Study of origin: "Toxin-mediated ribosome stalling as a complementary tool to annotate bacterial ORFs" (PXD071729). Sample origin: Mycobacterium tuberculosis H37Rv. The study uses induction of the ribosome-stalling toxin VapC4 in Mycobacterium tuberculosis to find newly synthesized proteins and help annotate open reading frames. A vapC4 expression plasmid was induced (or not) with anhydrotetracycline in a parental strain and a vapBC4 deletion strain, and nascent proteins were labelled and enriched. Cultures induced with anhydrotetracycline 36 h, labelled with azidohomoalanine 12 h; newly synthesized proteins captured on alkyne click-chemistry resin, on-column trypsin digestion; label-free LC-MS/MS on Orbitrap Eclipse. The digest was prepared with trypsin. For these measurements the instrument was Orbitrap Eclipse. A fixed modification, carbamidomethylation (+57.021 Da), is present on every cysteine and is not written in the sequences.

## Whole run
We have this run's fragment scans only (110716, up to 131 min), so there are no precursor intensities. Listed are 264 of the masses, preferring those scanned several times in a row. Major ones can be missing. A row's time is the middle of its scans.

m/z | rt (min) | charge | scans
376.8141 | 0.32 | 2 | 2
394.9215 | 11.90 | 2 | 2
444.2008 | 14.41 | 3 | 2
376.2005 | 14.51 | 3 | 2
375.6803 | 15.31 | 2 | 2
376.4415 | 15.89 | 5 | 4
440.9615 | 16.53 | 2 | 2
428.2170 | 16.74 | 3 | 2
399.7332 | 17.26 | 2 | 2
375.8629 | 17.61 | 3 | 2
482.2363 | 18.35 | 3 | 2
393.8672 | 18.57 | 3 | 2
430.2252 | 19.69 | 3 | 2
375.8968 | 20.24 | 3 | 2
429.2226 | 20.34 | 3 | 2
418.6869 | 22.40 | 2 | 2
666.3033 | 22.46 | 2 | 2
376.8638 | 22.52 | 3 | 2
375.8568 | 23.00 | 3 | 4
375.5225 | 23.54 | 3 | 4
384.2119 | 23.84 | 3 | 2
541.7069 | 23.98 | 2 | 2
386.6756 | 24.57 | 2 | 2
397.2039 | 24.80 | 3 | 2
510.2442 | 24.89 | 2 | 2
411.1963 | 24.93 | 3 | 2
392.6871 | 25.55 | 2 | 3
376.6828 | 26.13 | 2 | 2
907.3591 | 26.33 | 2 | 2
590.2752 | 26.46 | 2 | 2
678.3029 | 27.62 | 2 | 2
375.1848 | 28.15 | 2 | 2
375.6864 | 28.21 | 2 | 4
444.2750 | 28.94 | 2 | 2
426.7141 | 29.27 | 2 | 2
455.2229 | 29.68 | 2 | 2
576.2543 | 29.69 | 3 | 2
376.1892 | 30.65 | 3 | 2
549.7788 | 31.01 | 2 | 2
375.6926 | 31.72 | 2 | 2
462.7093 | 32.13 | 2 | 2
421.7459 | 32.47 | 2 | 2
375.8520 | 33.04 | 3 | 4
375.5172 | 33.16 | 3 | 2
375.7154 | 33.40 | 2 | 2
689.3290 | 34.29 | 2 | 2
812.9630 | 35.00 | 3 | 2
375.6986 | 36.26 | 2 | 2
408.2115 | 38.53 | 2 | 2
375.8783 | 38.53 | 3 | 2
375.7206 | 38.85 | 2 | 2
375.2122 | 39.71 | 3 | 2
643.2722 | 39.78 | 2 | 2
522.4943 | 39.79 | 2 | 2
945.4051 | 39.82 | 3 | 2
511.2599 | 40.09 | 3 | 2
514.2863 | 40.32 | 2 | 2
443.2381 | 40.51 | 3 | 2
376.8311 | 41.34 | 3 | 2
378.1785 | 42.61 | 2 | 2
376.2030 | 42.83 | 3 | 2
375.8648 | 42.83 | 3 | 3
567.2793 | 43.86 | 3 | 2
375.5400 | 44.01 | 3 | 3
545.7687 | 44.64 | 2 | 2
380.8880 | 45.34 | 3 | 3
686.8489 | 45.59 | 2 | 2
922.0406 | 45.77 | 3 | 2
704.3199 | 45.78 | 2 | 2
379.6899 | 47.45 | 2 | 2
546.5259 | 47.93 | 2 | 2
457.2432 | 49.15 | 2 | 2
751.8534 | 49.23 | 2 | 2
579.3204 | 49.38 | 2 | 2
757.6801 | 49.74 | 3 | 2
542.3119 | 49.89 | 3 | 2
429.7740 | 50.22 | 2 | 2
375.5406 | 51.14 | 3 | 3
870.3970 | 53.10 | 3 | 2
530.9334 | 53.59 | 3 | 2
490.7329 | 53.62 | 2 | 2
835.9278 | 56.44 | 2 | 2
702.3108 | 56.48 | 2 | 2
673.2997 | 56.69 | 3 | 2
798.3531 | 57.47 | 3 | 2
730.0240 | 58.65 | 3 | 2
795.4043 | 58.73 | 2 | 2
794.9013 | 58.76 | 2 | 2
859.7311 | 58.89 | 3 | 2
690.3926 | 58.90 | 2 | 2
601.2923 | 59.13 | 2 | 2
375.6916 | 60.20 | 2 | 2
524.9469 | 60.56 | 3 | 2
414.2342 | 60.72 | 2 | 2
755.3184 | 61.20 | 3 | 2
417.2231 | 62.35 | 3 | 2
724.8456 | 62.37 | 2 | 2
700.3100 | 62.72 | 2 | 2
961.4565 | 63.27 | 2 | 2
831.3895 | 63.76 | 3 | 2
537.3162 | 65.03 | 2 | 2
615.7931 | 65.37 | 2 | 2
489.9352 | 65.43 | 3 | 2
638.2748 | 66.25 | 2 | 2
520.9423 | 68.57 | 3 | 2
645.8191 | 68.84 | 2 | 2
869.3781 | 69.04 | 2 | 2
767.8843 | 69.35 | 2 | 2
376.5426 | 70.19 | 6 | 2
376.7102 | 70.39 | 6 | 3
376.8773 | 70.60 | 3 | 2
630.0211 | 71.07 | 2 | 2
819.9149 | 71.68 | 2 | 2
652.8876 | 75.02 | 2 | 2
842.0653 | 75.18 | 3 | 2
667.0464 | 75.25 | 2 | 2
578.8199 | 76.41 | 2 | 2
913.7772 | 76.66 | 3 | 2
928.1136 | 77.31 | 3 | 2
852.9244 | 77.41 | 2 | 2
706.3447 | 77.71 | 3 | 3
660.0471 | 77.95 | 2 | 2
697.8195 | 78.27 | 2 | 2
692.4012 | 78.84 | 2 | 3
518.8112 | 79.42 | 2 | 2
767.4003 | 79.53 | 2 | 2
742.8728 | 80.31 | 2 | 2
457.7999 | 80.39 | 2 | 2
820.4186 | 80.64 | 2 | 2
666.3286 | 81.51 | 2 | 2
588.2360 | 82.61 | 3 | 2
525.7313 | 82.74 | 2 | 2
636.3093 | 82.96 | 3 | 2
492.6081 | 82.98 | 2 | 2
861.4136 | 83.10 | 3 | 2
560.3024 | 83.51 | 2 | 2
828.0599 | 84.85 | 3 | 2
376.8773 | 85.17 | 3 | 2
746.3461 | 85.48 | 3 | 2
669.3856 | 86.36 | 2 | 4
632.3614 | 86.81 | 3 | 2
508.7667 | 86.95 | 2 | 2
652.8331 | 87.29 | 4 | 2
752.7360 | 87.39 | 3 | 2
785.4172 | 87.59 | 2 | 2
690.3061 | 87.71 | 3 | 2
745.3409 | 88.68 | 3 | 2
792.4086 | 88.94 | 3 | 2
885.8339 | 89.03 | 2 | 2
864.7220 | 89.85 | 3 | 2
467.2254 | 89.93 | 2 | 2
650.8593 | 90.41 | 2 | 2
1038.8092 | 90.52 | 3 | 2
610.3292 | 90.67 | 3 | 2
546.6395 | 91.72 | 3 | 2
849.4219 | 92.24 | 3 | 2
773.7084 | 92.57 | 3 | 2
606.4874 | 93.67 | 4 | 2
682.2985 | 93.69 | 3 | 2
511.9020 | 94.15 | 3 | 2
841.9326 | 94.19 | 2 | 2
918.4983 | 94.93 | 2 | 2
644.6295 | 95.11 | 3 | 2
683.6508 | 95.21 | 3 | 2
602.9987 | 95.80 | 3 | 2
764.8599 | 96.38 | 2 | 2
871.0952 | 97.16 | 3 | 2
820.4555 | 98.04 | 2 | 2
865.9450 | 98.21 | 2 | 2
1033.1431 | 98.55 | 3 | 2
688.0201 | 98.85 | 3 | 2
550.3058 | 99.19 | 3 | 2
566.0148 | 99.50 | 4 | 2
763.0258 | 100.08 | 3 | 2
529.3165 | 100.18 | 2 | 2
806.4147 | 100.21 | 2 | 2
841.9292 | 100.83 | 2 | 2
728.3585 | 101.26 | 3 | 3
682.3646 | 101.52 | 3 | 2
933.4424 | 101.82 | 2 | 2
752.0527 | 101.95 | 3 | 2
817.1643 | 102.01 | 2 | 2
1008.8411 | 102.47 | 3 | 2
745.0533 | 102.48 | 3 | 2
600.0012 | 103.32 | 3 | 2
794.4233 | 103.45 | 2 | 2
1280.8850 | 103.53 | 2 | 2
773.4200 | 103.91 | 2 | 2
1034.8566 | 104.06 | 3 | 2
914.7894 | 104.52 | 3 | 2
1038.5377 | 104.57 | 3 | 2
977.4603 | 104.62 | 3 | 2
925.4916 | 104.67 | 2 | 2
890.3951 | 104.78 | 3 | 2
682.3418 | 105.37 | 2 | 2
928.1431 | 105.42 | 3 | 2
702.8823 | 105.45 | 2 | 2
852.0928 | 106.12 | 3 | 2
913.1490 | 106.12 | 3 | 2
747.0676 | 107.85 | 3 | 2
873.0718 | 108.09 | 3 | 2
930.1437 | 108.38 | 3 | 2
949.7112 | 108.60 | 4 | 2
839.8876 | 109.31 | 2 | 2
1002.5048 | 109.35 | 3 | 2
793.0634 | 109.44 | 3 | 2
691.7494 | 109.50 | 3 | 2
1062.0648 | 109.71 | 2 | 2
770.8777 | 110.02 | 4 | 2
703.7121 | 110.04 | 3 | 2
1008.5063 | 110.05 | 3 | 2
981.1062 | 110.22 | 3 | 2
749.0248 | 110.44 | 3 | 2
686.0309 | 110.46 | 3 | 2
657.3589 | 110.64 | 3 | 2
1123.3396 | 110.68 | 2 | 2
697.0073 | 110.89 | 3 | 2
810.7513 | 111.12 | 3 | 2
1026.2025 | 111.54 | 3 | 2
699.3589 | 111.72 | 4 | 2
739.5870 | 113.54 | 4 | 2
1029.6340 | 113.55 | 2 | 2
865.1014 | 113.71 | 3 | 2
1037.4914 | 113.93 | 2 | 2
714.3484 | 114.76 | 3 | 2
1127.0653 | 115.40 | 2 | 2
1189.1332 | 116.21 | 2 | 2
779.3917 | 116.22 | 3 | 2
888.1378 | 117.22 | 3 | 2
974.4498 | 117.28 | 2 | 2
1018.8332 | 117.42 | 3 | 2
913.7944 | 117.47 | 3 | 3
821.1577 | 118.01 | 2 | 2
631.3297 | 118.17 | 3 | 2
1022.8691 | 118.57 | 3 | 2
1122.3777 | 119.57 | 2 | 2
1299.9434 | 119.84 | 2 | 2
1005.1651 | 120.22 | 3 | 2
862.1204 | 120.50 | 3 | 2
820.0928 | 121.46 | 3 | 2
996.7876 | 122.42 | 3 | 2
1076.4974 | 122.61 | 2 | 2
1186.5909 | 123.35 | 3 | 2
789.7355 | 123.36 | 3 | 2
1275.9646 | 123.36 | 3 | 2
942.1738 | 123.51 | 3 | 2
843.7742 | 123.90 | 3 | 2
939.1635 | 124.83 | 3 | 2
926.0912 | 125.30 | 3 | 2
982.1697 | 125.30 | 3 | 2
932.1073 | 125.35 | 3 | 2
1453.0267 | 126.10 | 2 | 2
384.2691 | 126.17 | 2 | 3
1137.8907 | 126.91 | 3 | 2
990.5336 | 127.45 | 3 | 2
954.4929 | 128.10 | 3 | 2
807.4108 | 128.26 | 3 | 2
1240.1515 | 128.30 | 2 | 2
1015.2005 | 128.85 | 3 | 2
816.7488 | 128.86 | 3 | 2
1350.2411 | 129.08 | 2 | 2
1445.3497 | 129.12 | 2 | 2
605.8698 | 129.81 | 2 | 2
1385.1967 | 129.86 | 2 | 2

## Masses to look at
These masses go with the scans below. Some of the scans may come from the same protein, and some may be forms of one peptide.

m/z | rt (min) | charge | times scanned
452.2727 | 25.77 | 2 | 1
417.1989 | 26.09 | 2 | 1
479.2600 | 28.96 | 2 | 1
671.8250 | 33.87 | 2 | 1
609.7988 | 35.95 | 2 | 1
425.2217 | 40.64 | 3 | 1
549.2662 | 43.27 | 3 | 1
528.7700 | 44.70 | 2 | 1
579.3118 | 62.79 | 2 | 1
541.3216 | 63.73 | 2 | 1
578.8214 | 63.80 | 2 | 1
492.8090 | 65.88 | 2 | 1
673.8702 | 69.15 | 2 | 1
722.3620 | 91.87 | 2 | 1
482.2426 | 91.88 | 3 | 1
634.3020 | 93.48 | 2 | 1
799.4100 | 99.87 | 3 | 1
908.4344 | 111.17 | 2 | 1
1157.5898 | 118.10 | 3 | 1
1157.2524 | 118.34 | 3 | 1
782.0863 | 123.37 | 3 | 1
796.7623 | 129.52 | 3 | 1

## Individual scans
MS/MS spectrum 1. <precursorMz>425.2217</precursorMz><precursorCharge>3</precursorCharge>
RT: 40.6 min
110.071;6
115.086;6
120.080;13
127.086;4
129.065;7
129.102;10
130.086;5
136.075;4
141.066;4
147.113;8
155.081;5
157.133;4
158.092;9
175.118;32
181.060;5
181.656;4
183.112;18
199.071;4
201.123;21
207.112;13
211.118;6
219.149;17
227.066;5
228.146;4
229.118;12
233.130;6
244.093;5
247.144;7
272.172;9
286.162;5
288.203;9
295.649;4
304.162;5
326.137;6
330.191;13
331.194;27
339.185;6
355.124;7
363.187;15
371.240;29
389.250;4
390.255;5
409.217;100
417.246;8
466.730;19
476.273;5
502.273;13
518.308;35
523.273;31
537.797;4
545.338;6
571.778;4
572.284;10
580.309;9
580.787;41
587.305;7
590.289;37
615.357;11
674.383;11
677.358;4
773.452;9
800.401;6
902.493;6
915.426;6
Candidate peptides:
- LDLDARPSSGSR (confidence 0.99)
Peak annotations: y8^2+ at 409.217; y11^2+ at 580.787; y6 at 590.289; y1 at 175.118; y10^2+ at 523.273; a2 at 201.123; y9^2+ at 466.730; b2 at 229.118; y6-18 at 572.284; y1-17 at 158.092; y9-17 at 915.426; y8-17 at 800.401; y6^2+ at 295.649; int. AR at 228.146; y11-18^2+ at 571.778

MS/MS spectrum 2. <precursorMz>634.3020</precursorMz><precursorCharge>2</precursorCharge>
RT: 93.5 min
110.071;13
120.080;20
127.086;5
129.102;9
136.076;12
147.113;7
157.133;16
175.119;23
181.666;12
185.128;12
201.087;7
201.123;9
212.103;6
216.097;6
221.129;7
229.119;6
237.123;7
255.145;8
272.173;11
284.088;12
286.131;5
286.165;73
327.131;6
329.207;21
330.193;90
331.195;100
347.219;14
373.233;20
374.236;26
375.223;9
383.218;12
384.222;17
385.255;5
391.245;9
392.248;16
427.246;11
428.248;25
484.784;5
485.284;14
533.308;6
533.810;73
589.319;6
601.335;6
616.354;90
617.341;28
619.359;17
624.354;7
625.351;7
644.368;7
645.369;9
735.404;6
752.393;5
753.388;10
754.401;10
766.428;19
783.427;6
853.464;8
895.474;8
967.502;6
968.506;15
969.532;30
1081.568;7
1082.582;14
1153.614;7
Candidate peptides:
- EGDAEFSFLPR (confidence 0.90)
Peak annotations: y1 at 175.119; imm. F at 120.080; y6 at 766.428; y5 at 619.359; b3-18 at 284.088; y2 at 272.173; y2-17 at 255.145; y7 at 895.474; y3 at 385.255

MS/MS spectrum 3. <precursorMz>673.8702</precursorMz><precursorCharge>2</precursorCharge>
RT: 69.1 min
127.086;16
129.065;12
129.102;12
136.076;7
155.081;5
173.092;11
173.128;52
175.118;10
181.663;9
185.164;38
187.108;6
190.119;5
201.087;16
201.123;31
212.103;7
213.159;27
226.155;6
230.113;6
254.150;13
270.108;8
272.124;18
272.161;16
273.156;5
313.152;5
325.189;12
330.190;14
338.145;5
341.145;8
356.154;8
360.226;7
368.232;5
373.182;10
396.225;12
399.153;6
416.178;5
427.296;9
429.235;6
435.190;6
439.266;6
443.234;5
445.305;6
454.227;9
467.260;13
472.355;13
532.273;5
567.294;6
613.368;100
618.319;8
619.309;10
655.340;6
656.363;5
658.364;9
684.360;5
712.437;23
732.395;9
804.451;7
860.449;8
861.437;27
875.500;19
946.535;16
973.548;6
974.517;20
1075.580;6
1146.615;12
Candidate peptides:
- SIAEAYVPGVAAAK (confidence 0.99)
Peak annotations: y7 at 613.368; a2 at 173.128; b2 at 201.123; y8 at 712.437; y9 at 875.500; int. AEA at 272.124; b3 at 272.161; y10 at 946.535; b3-18 at 254.150; int. PGVAAA at 467.260; int. PGVAA at 396.225; int. PGVA at 325.189; y1-18 at 129.102; y12 at 1146.615; b5-18 at 454.227; y4 at 360.226; imm. Y at 136.076; int. AEAY at 435.190; y11 at 1075.580

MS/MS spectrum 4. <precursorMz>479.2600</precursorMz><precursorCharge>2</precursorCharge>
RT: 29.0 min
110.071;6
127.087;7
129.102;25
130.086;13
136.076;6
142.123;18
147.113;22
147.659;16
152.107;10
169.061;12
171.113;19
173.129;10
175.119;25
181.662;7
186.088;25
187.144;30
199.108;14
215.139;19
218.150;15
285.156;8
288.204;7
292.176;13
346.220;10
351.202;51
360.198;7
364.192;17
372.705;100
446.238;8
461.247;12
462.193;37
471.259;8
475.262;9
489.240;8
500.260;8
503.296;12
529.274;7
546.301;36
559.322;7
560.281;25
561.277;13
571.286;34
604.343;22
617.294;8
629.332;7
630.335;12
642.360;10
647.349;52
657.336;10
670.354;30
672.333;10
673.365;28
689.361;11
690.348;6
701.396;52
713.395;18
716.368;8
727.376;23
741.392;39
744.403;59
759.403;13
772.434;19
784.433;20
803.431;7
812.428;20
Candidate peptides:
- GQVLAEQGR (confidence 0.90)
Peak annotations: y6 at 673.365; y1 at 175.119; b2 at 186.088; y5 at 560.281; y7 at 772.434; b2-17 at 169.061; y4 at 489.240; b3 at 285.156; y3 at 360.198
Probable second peptide in the scan: RGDLEVAAK, 2+, precursor 479.77. Ions: y1 at 147.113; y2 at 218.150; b5 at 571.286; b6 at 670.354; b7 at 741.392; b8 at 812.428

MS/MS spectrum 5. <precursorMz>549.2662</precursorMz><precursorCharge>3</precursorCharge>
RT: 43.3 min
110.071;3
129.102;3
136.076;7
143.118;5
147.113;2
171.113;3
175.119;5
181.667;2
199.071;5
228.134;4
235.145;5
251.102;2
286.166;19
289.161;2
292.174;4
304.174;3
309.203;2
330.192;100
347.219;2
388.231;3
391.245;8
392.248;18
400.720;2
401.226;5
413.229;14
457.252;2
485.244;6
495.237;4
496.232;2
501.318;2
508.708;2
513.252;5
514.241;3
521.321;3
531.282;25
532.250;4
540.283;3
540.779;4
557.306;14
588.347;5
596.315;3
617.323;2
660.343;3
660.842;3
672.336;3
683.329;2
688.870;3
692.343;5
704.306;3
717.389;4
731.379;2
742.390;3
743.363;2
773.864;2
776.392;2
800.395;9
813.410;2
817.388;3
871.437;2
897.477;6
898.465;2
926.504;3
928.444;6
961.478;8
Candidate peptides: no confident match
Seems to contain ions of: GLGAGADPEVGR, 2+, precursor 549.78. Ions: b2 at 171.113; y1 at 175.119; b3 at 228.134; y5 at 557.306; y6 at 672.336; y7 at 743.363; y8 at 800.395; y10 at 928.444

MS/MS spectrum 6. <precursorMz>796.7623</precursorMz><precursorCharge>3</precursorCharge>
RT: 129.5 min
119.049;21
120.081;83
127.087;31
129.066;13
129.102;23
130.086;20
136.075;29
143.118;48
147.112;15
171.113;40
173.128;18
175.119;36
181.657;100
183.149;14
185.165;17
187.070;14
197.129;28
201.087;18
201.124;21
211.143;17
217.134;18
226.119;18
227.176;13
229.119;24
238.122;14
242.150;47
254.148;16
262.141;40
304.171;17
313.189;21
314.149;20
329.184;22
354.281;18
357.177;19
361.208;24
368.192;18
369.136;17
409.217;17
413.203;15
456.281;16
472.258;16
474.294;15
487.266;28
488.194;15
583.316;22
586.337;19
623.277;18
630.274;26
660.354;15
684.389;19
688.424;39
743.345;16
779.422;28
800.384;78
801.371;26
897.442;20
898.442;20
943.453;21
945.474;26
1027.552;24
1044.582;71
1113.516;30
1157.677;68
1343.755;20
Candidate peptides:
- AVAAGSDLDPFSVLDQLTLLVDK as its M+1 isotope (confidence 0.99)
Peak annotations: imm. F at 120.081; b9 at 800.384; y9 at 1044.582; y10 at 1157.677; a2 at 143.118; b3 at 242.150; b2 at 171.113; y2 at 262.141; y6 at 688.424; b12-18 at 1113.516; int. DL at 229.119; y9-17 at 1027.552; y3 at 361.208; y1-18 at 129.102; b4 at 313.189; int. DL-28 at 201.124; y1-17 at 130.086; y12 at 1343.755; b10 iso1 at 898.442; b10 at 897.442; int. LDQ at 357.177; y4-18 at 456.281; y4 at 474.294; y1 at 147.112; int. AG at 129.066; int. LL at 227.176

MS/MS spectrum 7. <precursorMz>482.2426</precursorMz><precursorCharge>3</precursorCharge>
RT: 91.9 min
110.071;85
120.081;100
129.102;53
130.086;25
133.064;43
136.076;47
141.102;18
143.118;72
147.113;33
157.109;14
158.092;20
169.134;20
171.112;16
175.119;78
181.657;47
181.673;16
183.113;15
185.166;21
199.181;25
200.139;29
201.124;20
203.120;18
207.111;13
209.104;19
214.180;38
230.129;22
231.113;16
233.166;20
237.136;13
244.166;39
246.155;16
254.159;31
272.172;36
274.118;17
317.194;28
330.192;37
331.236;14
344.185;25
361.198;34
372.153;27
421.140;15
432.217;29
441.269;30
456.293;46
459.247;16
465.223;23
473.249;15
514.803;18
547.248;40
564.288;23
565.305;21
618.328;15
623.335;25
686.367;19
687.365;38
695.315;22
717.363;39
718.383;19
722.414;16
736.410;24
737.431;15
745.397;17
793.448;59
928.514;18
Candidate peptides:
- NAADIIEGLDDAAR as its M+1 isotope (confidence 0.90)
Peak annotations: y1 at 175.119; y5 at 547.248; y7 at 717.363; y4 at 432.217; y3 at 317.194; b4 at 372.153; a2 at 158.092; y2 at 246.155; y1-18 at 157.109

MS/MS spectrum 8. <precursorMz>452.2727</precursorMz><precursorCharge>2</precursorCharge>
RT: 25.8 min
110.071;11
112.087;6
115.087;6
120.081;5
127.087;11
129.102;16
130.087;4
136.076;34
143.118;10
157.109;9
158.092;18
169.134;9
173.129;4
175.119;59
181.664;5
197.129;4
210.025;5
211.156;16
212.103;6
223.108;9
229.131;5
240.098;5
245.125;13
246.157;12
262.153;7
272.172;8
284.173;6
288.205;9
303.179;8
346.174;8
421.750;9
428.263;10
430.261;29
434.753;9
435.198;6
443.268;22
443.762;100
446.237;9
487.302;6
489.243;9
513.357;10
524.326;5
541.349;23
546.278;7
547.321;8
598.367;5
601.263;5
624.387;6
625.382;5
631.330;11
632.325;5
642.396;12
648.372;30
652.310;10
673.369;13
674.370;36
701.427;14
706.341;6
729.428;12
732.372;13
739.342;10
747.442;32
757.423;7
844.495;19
Candidate peptides:
- RVTALTSR (confidence 0.99)
Peak annotations: precursor-17^2+ at 443.762; y1 at 175.119; y7 at 747.442; y6 at 648.372; b5 at 541.349; precursor-18^2+ at 443.268; y1-17 at 158.092; y2-17 at 245.125; b6 at 642.396; b7 at 729.428; b4 at 428.263; a5 at 513.357; y1-18 at 157.109; y5 at 547.321; y3-17 at 346.174; y2 at 262.153; imm. R-17 at 112.087; b6-18 at 624.387; b5-17 at 524.326

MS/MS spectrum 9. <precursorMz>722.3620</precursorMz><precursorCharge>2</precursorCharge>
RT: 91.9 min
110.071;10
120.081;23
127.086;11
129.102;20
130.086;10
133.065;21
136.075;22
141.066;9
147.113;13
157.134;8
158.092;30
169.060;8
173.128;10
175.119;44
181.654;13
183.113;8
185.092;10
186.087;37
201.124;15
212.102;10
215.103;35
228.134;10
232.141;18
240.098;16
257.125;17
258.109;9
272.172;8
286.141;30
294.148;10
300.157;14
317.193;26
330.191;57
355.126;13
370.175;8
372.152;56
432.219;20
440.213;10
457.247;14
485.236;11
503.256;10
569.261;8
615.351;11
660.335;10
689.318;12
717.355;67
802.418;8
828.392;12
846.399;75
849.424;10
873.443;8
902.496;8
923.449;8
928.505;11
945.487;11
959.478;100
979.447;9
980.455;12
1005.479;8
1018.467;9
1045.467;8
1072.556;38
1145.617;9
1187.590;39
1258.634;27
Candidate peptides:
- NAADIIEGLDDAAR (confidence 0.90)
Peak annotations: y9 at 959.478; y8 at 846.399; y7 at 717.355; b4 at 372.152; y1 at 175.119; y11 at 1187.590; y10 at 1072.556; b2 at 186.087; int. GLD at 286.141; a2 at 158.092; y12 at 1258.634; y3 at 317.193; y4 at 432.219; b3 at 257.125; b3-17 at 240.098; int. ADI at 300.157; b4-17 at 355.126; y8-18 at 828.392; b5 at 485.236; y6 at 660.335; int. AAD at 258.109; b2-17 at 169.060

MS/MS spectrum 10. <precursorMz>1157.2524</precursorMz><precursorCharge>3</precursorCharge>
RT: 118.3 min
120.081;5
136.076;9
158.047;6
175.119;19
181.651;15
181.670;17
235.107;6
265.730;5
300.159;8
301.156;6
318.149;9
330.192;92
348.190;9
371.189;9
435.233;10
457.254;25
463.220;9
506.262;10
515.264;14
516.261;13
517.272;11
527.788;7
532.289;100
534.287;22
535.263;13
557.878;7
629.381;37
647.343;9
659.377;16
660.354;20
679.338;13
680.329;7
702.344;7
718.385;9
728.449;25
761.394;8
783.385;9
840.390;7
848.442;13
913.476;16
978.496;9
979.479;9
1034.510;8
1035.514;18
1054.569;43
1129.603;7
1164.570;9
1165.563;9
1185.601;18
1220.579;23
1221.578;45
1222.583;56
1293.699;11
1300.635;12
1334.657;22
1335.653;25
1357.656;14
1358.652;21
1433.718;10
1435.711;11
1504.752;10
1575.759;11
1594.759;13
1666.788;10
Candidate peptides:
- ATGVDEIARPLGISDAEVVAFGDMPNDVPMLLR as its M+1 isotope (confidence 0.90)
Peak annotations: y9 at 1054.569; y5 at 629.381; y6 at 728.449; y12 iso1 at 1358.652; y1 at 175.119; y10 at 1185.601; b9 at 913.476; y12 at 1357.656; b17^2+ at 848.442; y12^2+ at 679.338; y11 at 1300.635; y14 at 1575.759; b13 at 1293.699; y13 at 1504.752; y18-18^2+ at 978.496; y22-18^2+ at 1164.570; y9^2+ at 527.788; imm. F at 120.081

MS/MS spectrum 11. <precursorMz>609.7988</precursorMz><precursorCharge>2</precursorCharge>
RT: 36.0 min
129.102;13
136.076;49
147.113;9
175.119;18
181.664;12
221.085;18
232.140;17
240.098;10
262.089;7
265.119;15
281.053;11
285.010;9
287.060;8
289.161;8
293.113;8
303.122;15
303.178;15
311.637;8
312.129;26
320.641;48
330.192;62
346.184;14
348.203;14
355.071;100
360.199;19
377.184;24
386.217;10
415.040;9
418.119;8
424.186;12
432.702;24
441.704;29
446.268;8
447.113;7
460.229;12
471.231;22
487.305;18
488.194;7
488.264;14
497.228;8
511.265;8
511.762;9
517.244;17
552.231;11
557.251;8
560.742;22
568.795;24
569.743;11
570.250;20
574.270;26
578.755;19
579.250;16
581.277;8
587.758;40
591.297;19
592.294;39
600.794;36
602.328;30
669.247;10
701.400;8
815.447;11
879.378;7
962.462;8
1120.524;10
Candidate peptides:
- QQM[Oxidation]NVDLQAR (confidence 0.90)
Peak annotations: precursor-18^2+ at 600.794; y5 at 602.328; y1 at 175.119; y4 at 487.305; y7 at 815.447; b2-17 at 240.098; y8 at 962.462; y6 at 701.400

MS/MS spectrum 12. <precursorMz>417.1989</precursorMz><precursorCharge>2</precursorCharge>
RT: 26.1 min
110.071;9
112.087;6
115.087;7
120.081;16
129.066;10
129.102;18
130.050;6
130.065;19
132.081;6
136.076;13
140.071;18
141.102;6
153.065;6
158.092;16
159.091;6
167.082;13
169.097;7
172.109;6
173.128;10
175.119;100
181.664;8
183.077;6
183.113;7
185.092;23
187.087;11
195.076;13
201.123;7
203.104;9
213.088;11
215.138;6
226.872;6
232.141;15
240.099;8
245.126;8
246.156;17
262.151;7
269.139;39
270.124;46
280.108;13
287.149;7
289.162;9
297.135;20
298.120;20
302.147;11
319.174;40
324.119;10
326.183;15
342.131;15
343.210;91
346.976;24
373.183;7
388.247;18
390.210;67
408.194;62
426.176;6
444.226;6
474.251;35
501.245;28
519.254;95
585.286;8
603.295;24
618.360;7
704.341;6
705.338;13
Candidate peptides:
- QWEAGSR (confidence 0.99)
Peak annotations: y1 at 175.119; y5 at 519.254; y4 at 390.210; precursor-18^2+ at 408.194; y3 at 319.174; y5-18 at 501.245; b2-18 at 297.135; b2-17 at 298.120; y1-17 at 158.092; y6 at 705.338; y3-17 at 302.147; int. AG at 129.066; y2-17 at 245.126; a2 at 287.149; y4-17 at 373.183; y2 at 262.151; b3-18 at 426.176; imm. R-17 at 112.087; imm. W at 159.091

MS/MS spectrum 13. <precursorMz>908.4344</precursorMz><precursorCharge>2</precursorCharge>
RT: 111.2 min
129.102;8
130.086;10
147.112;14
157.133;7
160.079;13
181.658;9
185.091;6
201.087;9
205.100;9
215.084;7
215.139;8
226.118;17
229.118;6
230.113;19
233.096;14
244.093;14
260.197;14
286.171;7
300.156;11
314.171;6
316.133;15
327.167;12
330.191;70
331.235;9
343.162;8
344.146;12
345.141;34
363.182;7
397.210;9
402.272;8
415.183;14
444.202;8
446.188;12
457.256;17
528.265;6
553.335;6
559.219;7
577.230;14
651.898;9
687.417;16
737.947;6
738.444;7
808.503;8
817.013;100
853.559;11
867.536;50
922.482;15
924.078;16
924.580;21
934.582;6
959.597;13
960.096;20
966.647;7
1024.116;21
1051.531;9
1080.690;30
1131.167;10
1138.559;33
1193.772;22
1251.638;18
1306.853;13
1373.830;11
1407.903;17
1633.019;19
Candidate peptides:
- TGDSGFLSEGELFIMGR (confidence 0.90)
Peak annotations: y10 at 1138.559; y11 at 1251.638; y8 at 922.482; y9 at 1051.531; y3 at 363.182
Probable second peptide in the scan: MTTQDVEAITPQTLINIRPVVAAIK, 3+, precursor 908.18. Ions: y1 at 147.112; b2 at 233.096; y2 at 260.197; y3 at 331.235; y4 at 402.272; b5 at 577.230; y8 at 853.559; y9 at 966.647; y10 at 1080.690; y11 at 1193.772; y12 at 1306.853; y13 at 1407.903; y15 at 1633.019

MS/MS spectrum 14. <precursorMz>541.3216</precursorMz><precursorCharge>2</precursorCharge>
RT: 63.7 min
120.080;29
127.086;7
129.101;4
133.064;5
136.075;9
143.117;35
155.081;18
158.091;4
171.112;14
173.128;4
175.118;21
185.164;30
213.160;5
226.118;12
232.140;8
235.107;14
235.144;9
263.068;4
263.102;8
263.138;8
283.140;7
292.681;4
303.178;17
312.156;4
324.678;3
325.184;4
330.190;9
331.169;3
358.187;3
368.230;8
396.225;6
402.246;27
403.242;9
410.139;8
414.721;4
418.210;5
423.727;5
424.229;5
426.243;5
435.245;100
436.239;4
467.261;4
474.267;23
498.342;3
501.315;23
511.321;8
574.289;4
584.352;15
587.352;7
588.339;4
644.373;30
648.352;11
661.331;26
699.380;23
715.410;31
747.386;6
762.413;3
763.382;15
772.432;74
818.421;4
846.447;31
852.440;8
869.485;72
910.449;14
Candidate peptides:
- VIPGAGLAVER (confidence 0.99)
Peak annotations: y9^2+ at 435.245; y8 at 772.432; y9 at 869.485; y7 at 715.410; a2 at 185.164; y6 at 644.373; y4 at 474.267; y1 at 175.118; int. PG at 155.081; int. PGA at 226.118; int. PGAG at 283.140; y5 at 587.352; int. PG-28 at 127.086; int. PGAGL at 396.225; b2 at 213.160; y9-18^2+ at 426.243; y1-17 at 158.091; int. PGAGLA at 467.261
Probable second peptide in the scan: AVFDM[Oxidation]VVAGR, 2+, precursor 540.78. Ions: b2 at 171.112; y2 at 232.140; y3 at 303.178; y4 at 402.246; y5 at 501.315; y6 at 648.352; y7 at 763.382; y8 at 910.449

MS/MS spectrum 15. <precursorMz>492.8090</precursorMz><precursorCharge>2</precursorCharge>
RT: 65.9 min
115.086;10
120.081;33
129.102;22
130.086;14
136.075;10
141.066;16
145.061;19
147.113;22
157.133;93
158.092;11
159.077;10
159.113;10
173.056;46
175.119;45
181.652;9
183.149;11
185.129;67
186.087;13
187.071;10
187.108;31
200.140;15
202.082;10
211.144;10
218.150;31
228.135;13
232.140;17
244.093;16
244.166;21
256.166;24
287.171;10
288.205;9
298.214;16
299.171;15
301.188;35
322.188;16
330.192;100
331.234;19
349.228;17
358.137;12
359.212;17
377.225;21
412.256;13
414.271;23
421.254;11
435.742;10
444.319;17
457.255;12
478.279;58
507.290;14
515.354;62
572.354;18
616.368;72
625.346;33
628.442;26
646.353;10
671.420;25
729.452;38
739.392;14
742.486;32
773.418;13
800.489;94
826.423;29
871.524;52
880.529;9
Candidate peptides:
- LAAITTLGPK (confidence 0.99)
Peak annotations: y8 at 800.489; a2 at 157.133; y6 at 616.368; b2 at 185.129; y9 at 871.524; y7 at 729.452; y3 at 301.188; b3 at 256.166; y4 at 414.271; y1 at 147.113; y1-18 at 129.102; y2 at 244.166; y1-17 at 130.086
Probable second peptide in the scan: DGANIALIAK, 2+, precursor 493.29. Ions: b2 at 173.056; y2 at 218.150; b3 at 244.093; y3 at 331.234; b4 at 358.137; y4 at 444.319; y5 at 515.354; y6 at 628.442; y7 at 742.486

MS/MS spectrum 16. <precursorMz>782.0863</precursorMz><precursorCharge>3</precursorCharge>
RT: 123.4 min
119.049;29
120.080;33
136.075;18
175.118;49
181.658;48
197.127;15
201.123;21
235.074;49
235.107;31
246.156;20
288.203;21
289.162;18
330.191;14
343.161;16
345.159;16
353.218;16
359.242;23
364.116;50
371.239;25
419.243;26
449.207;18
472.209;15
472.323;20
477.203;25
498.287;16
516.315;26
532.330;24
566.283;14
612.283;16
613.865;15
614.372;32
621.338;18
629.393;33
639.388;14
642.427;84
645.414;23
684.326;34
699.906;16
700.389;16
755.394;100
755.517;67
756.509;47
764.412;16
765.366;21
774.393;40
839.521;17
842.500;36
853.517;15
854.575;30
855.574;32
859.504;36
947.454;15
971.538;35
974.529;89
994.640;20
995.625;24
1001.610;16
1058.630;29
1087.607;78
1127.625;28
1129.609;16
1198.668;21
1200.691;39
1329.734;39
Candidate peptides:
- GETTTCAIIGGGPAGM[Oxidation]VLGLLLAR (confidence 0.90)
Peak annotations: y6 at 642.427; y7 at 755.517; y1 at 175.118; y8 iso1 at 855.574; y8 at 854.575; y10 at 1058.630; y3 at 359.242; y10-64 at 994.640; y2 at 246.156; y4 at 472.323; y9 at 1001.610; int. CAI at 345.159; b9 at 947.454; y12^2+ at 613.865; b5-18 at 472.209

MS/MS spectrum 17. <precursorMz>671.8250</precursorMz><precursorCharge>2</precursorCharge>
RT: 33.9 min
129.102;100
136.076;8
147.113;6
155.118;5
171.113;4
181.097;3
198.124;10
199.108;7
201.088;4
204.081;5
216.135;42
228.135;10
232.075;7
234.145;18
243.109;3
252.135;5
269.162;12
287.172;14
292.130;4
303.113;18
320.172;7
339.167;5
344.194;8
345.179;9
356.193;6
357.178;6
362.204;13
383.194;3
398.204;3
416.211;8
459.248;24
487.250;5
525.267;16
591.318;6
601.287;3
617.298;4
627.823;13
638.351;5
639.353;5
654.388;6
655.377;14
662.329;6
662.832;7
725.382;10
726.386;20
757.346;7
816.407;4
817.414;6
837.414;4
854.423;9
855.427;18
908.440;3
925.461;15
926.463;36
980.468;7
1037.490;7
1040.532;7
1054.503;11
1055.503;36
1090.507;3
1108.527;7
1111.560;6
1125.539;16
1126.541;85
Candidate peptides:
- CAAIAVSEHGAEK (confidence 0.90)
Peak annotations: y1-18 at 129.102; b3 at 303.113; y10 at 1040.532; y7 at 757.346; b2 at 232.075; y11 at 1111.560; y1 at 147.113; a2 at 204.081
Probable second peptide in the scan: SKAEAESLYQSK, 2+, precursor 670.84. Ions: b2 at 216.135; y2 at 234.145; b3 at 287.172; y3 at 362.204; b4 at 416.211; b5 at 487.250; y4 at 525.267; y5 at 638.351; y6 at 725.382; b8 at 816.407; y7 at 854.423; y8 at 925.461; y9 at 1054.503; y10 at 1125.539

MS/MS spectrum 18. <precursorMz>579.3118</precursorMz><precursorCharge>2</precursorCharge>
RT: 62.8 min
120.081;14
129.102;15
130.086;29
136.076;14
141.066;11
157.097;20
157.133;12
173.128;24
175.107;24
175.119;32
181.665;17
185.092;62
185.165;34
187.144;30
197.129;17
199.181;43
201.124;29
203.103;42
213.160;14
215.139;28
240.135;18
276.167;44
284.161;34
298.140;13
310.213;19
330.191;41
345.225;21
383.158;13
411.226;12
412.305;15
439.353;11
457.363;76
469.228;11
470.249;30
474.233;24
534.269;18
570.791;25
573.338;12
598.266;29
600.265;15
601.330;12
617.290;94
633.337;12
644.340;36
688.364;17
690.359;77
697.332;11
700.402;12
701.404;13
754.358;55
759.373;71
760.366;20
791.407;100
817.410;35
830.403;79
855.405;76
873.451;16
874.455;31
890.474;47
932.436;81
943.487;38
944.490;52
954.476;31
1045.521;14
Candidate peptides:
- LTIAN[Deamidated]GLSPDR (confidence 0.99)
Peak annotations: y8 at 830.403; y7 at 759.373; y9 at 943.487; y6 at 644.340; y1 at 175.119; a2 at 187.144; b2 at 215.139; y4 at 474.233; b3-18 at 310.213; b2-18 at 197.129

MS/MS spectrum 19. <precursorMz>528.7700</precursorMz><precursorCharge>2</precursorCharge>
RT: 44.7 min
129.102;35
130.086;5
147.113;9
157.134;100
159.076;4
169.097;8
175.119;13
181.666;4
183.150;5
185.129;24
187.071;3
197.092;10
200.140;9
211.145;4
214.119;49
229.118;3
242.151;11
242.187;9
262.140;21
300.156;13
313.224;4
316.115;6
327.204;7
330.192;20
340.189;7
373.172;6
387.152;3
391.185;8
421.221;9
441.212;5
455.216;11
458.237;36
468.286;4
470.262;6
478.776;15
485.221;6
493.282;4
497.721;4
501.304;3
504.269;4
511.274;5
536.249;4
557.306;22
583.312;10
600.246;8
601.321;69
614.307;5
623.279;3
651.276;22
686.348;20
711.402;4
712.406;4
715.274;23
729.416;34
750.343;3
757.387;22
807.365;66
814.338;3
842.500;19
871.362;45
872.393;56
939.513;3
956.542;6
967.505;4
Candidate peptides:
- ALDAEVPADR (confidence 0.99)
Peak annotations: a2 at 157.134; y4 at 458.237; b2 at 185.129; y5 at 557.306; y7 at 757.387; y6 at 686.348; y1 at 175.119; b3 at 300.156; int. DAE at 316.115; y4-17 at 441.212
Probable second peptide in the scan: VNIKPLEDK, 2+, precursor 528.31. Ions: y1 at 147.113; b2 at 214.119; y2 at 262.140; b3 at 327.204; y3 at 391.185; y4 at 504.269; y5 at 601.321; y6 at 729.416; y7 at 842.500; y8 at 956.542

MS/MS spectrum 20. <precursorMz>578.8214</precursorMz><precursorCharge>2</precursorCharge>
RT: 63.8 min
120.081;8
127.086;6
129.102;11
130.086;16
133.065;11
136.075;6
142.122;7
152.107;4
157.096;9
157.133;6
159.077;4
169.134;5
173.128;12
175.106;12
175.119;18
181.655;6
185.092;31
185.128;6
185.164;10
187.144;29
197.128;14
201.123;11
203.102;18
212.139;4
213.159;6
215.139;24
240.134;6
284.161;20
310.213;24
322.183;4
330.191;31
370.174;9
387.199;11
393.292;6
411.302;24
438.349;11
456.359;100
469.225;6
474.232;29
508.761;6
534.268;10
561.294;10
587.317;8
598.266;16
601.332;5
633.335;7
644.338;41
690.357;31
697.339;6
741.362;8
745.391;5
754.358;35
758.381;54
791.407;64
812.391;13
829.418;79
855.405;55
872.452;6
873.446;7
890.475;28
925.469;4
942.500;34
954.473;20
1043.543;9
Compared with scan 18, the neutral mass is about 0.98 Da lighter. Shared peaks include scan 18's b2, y1, y4 and y6. Moved by the same mass: scan 18's y7 to 758.381, y8 to 829.418, y9 to 942.500.
Candidate peptides:
- LTIANGLSPDR (confidence 0.99)
Peak annotations: y8 at 829.418; y7 at 758.381; y6 at 644.338; y9 at 942.500; y4 at 474.232; a2 at 187.144; b3-18 at 310.213; b2 at 215.139; y1 at 175.119; b2-18 at 197.128; y8-17 at 812.391; y3 at 387.199; y3-17 at 370.174; y10 at 1043.543; y5 at 587.317; y9-17 at 925.469

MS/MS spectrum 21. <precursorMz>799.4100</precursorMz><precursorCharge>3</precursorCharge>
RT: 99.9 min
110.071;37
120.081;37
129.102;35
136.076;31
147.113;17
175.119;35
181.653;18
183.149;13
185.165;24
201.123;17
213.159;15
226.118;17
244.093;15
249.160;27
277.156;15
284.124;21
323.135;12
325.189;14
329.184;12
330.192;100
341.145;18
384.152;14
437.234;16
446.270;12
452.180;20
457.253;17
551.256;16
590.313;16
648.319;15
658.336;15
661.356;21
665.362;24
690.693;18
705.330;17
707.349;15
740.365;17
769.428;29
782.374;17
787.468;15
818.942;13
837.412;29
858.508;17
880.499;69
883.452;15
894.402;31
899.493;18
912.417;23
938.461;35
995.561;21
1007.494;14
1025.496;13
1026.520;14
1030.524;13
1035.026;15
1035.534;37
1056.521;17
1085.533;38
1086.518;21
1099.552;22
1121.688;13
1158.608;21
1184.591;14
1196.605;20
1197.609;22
Candidate peptides:
- VLQATNNDKDIVFTGDTLFER (confidence 0.90)
Peak annotations: y9 at 1085.533; imm. F at 120.081; y1 at 175.119; y8 at 938.461; y7 at 837.412; y5 at 665.362; a2 at 185.165; b10 at 1099.552; y3^2+ at 226.118; b2 at 213.159; y10 at 1184.591
Probable second peptide in the scan: QGPGEVTAGDIVPPAGVTVHNPGMHIATLNDK, 4+, precursor 798.91. Ions: y1 at 147.113; y5 at 590.313; y6 at 661.356; b11 at 1025.496; y11 at 1196.605

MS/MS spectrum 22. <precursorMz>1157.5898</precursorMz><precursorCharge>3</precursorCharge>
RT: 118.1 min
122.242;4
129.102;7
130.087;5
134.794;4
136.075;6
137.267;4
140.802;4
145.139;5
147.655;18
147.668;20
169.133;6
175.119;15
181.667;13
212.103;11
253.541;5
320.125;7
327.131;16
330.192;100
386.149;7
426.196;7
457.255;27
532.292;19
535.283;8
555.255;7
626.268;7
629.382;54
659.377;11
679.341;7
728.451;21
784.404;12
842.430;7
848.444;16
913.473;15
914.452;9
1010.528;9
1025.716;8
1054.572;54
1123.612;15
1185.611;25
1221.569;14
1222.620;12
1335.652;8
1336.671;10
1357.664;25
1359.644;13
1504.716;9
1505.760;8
Candidate peptides:
- ATGVDEIARPLGISDAEVVAFGDMPNDVPMLLR as its M+2 isotope (confidence 0.90)
Peak annotations: y9 at 1054.572; y5 at 629.382; y10 at 1185.611; y12 at 1357.664; y6 at 728.451; int. PND at 327.131; y1 at 175.119; b9 at 913.473; b11 at 1123.612; b3-18 at 212.103; b10 at 1010.528; y13 at 1504.716; int. FGD at 320.125; y12^2+ at 679.341; b5-18 at 426.196

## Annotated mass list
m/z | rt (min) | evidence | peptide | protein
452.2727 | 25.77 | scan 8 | RVTALTSR | dsbF
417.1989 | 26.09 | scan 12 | QWEAGSR | Rv2297
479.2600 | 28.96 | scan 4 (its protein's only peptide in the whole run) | GQVLAEQGR | Possible conserved transmembrane protein (O69662) (rests on one peptide)
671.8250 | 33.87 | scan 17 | CAAIAVSEHGAEK | fadD25
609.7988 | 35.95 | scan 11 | QQM[Oxidation]NVDLQAR | Rv2297
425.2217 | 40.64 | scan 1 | LDLDARPSSGSR | fadD25
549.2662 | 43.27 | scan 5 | unassigned | -
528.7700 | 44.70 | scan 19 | ALDAEVPADR | Polymerase/histidinol phosphatase N-terminal domain-containing protein (P96221)
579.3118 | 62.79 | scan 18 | LTIAN[Deamidated]GLSPDR | Polymerase/histidinol phosphatase N-terminal domain-containing protein (P96221)
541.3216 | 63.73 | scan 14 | VIPGAGLAVER | Conserved protein (O07810)
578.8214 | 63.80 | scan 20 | LTIANGLSPDR | Polymerase/histidinol phosphatase N-terminal domain-containing protein (P96221)
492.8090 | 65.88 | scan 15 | LAAITTLGPK | lipJ
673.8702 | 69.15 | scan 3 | SIAEAYVPGVAAAK | Rv2297
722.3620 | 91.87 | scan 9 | NAADIIEGLDDAAR | Polymerase/histidinol phosphatase N-terminal domain-containing protein (P96221)
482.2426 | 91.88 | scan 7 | NAADIIEGLDDAAR as its M+1 isotope | Polymerase/histidinol phosphatase N-terminal domain-containing protein (P96221)
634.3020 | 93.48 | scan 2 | EGDAEFSFLPR | Probable oxidoreductase (O65936)
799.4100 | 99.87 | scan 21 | VLQATNNDKDIVFTGDTLFER | Rv2581c
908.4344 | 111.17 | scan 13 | TGDSGFLSEGELFIMGR | fadD25
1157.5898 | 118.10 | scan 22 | ATGVDEIARPLGISDAEVVAFGDMPNDVPMLLR as its M+2 isotope | Conserved protein (O07810)
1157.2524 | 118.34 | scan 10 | ATGVDEIARPLGISDAEVVAFGDMPNDVPMLLR as its M+1 isotope | Conserved protein (O07810)
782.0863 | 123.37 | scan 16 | GETTTCAIIGGGPAGM[Oxidation]VLGLLLAR | Probable oxidoreductase (O65936)
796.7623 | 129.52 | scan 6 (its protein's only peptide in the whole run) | AVAAGSDLDPFSVLDQLTLLVDK as its M+1 isotope | Rv0890c (or a close relative) (rests on one peptide)

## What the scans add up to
- Scans 1, 13 and 17: 3 peptides of Putative fatty-acid--CoA ligase fadD25 (fadD25, P9WQ45). These scans cover residues 149-160, 448-464 and 493-505 of its 583 residues.
- Scans 2 and 16: 2 peptides of Probable oxidoreductase (Rv1751, O65936). These scans cover residues 50-73 and 242-252 of its 460 residues.
- Scans 3, 11 and 12: 3 peptides of Uncharacterized protein Rv2297 (Rv2297, P9WLD9). These scans cover residues 28-41, 45-54 and 75-81 of its 150 residues.
- Scans 7, 9, 18, 19 and 20: 3 peptides of Polymerase/histidinol phosphatase N-terminal domain-containing protein (Rv3856c, P96221). These scans cover residues 29-42, 137-147 and 309-318 of its 335 residues.
- Scans 10, 14 and 22: 2 peptides of Conserved protein (Rv3813c, O07810). These scans cover residues 103-113 and 202-234 of its 273 residues.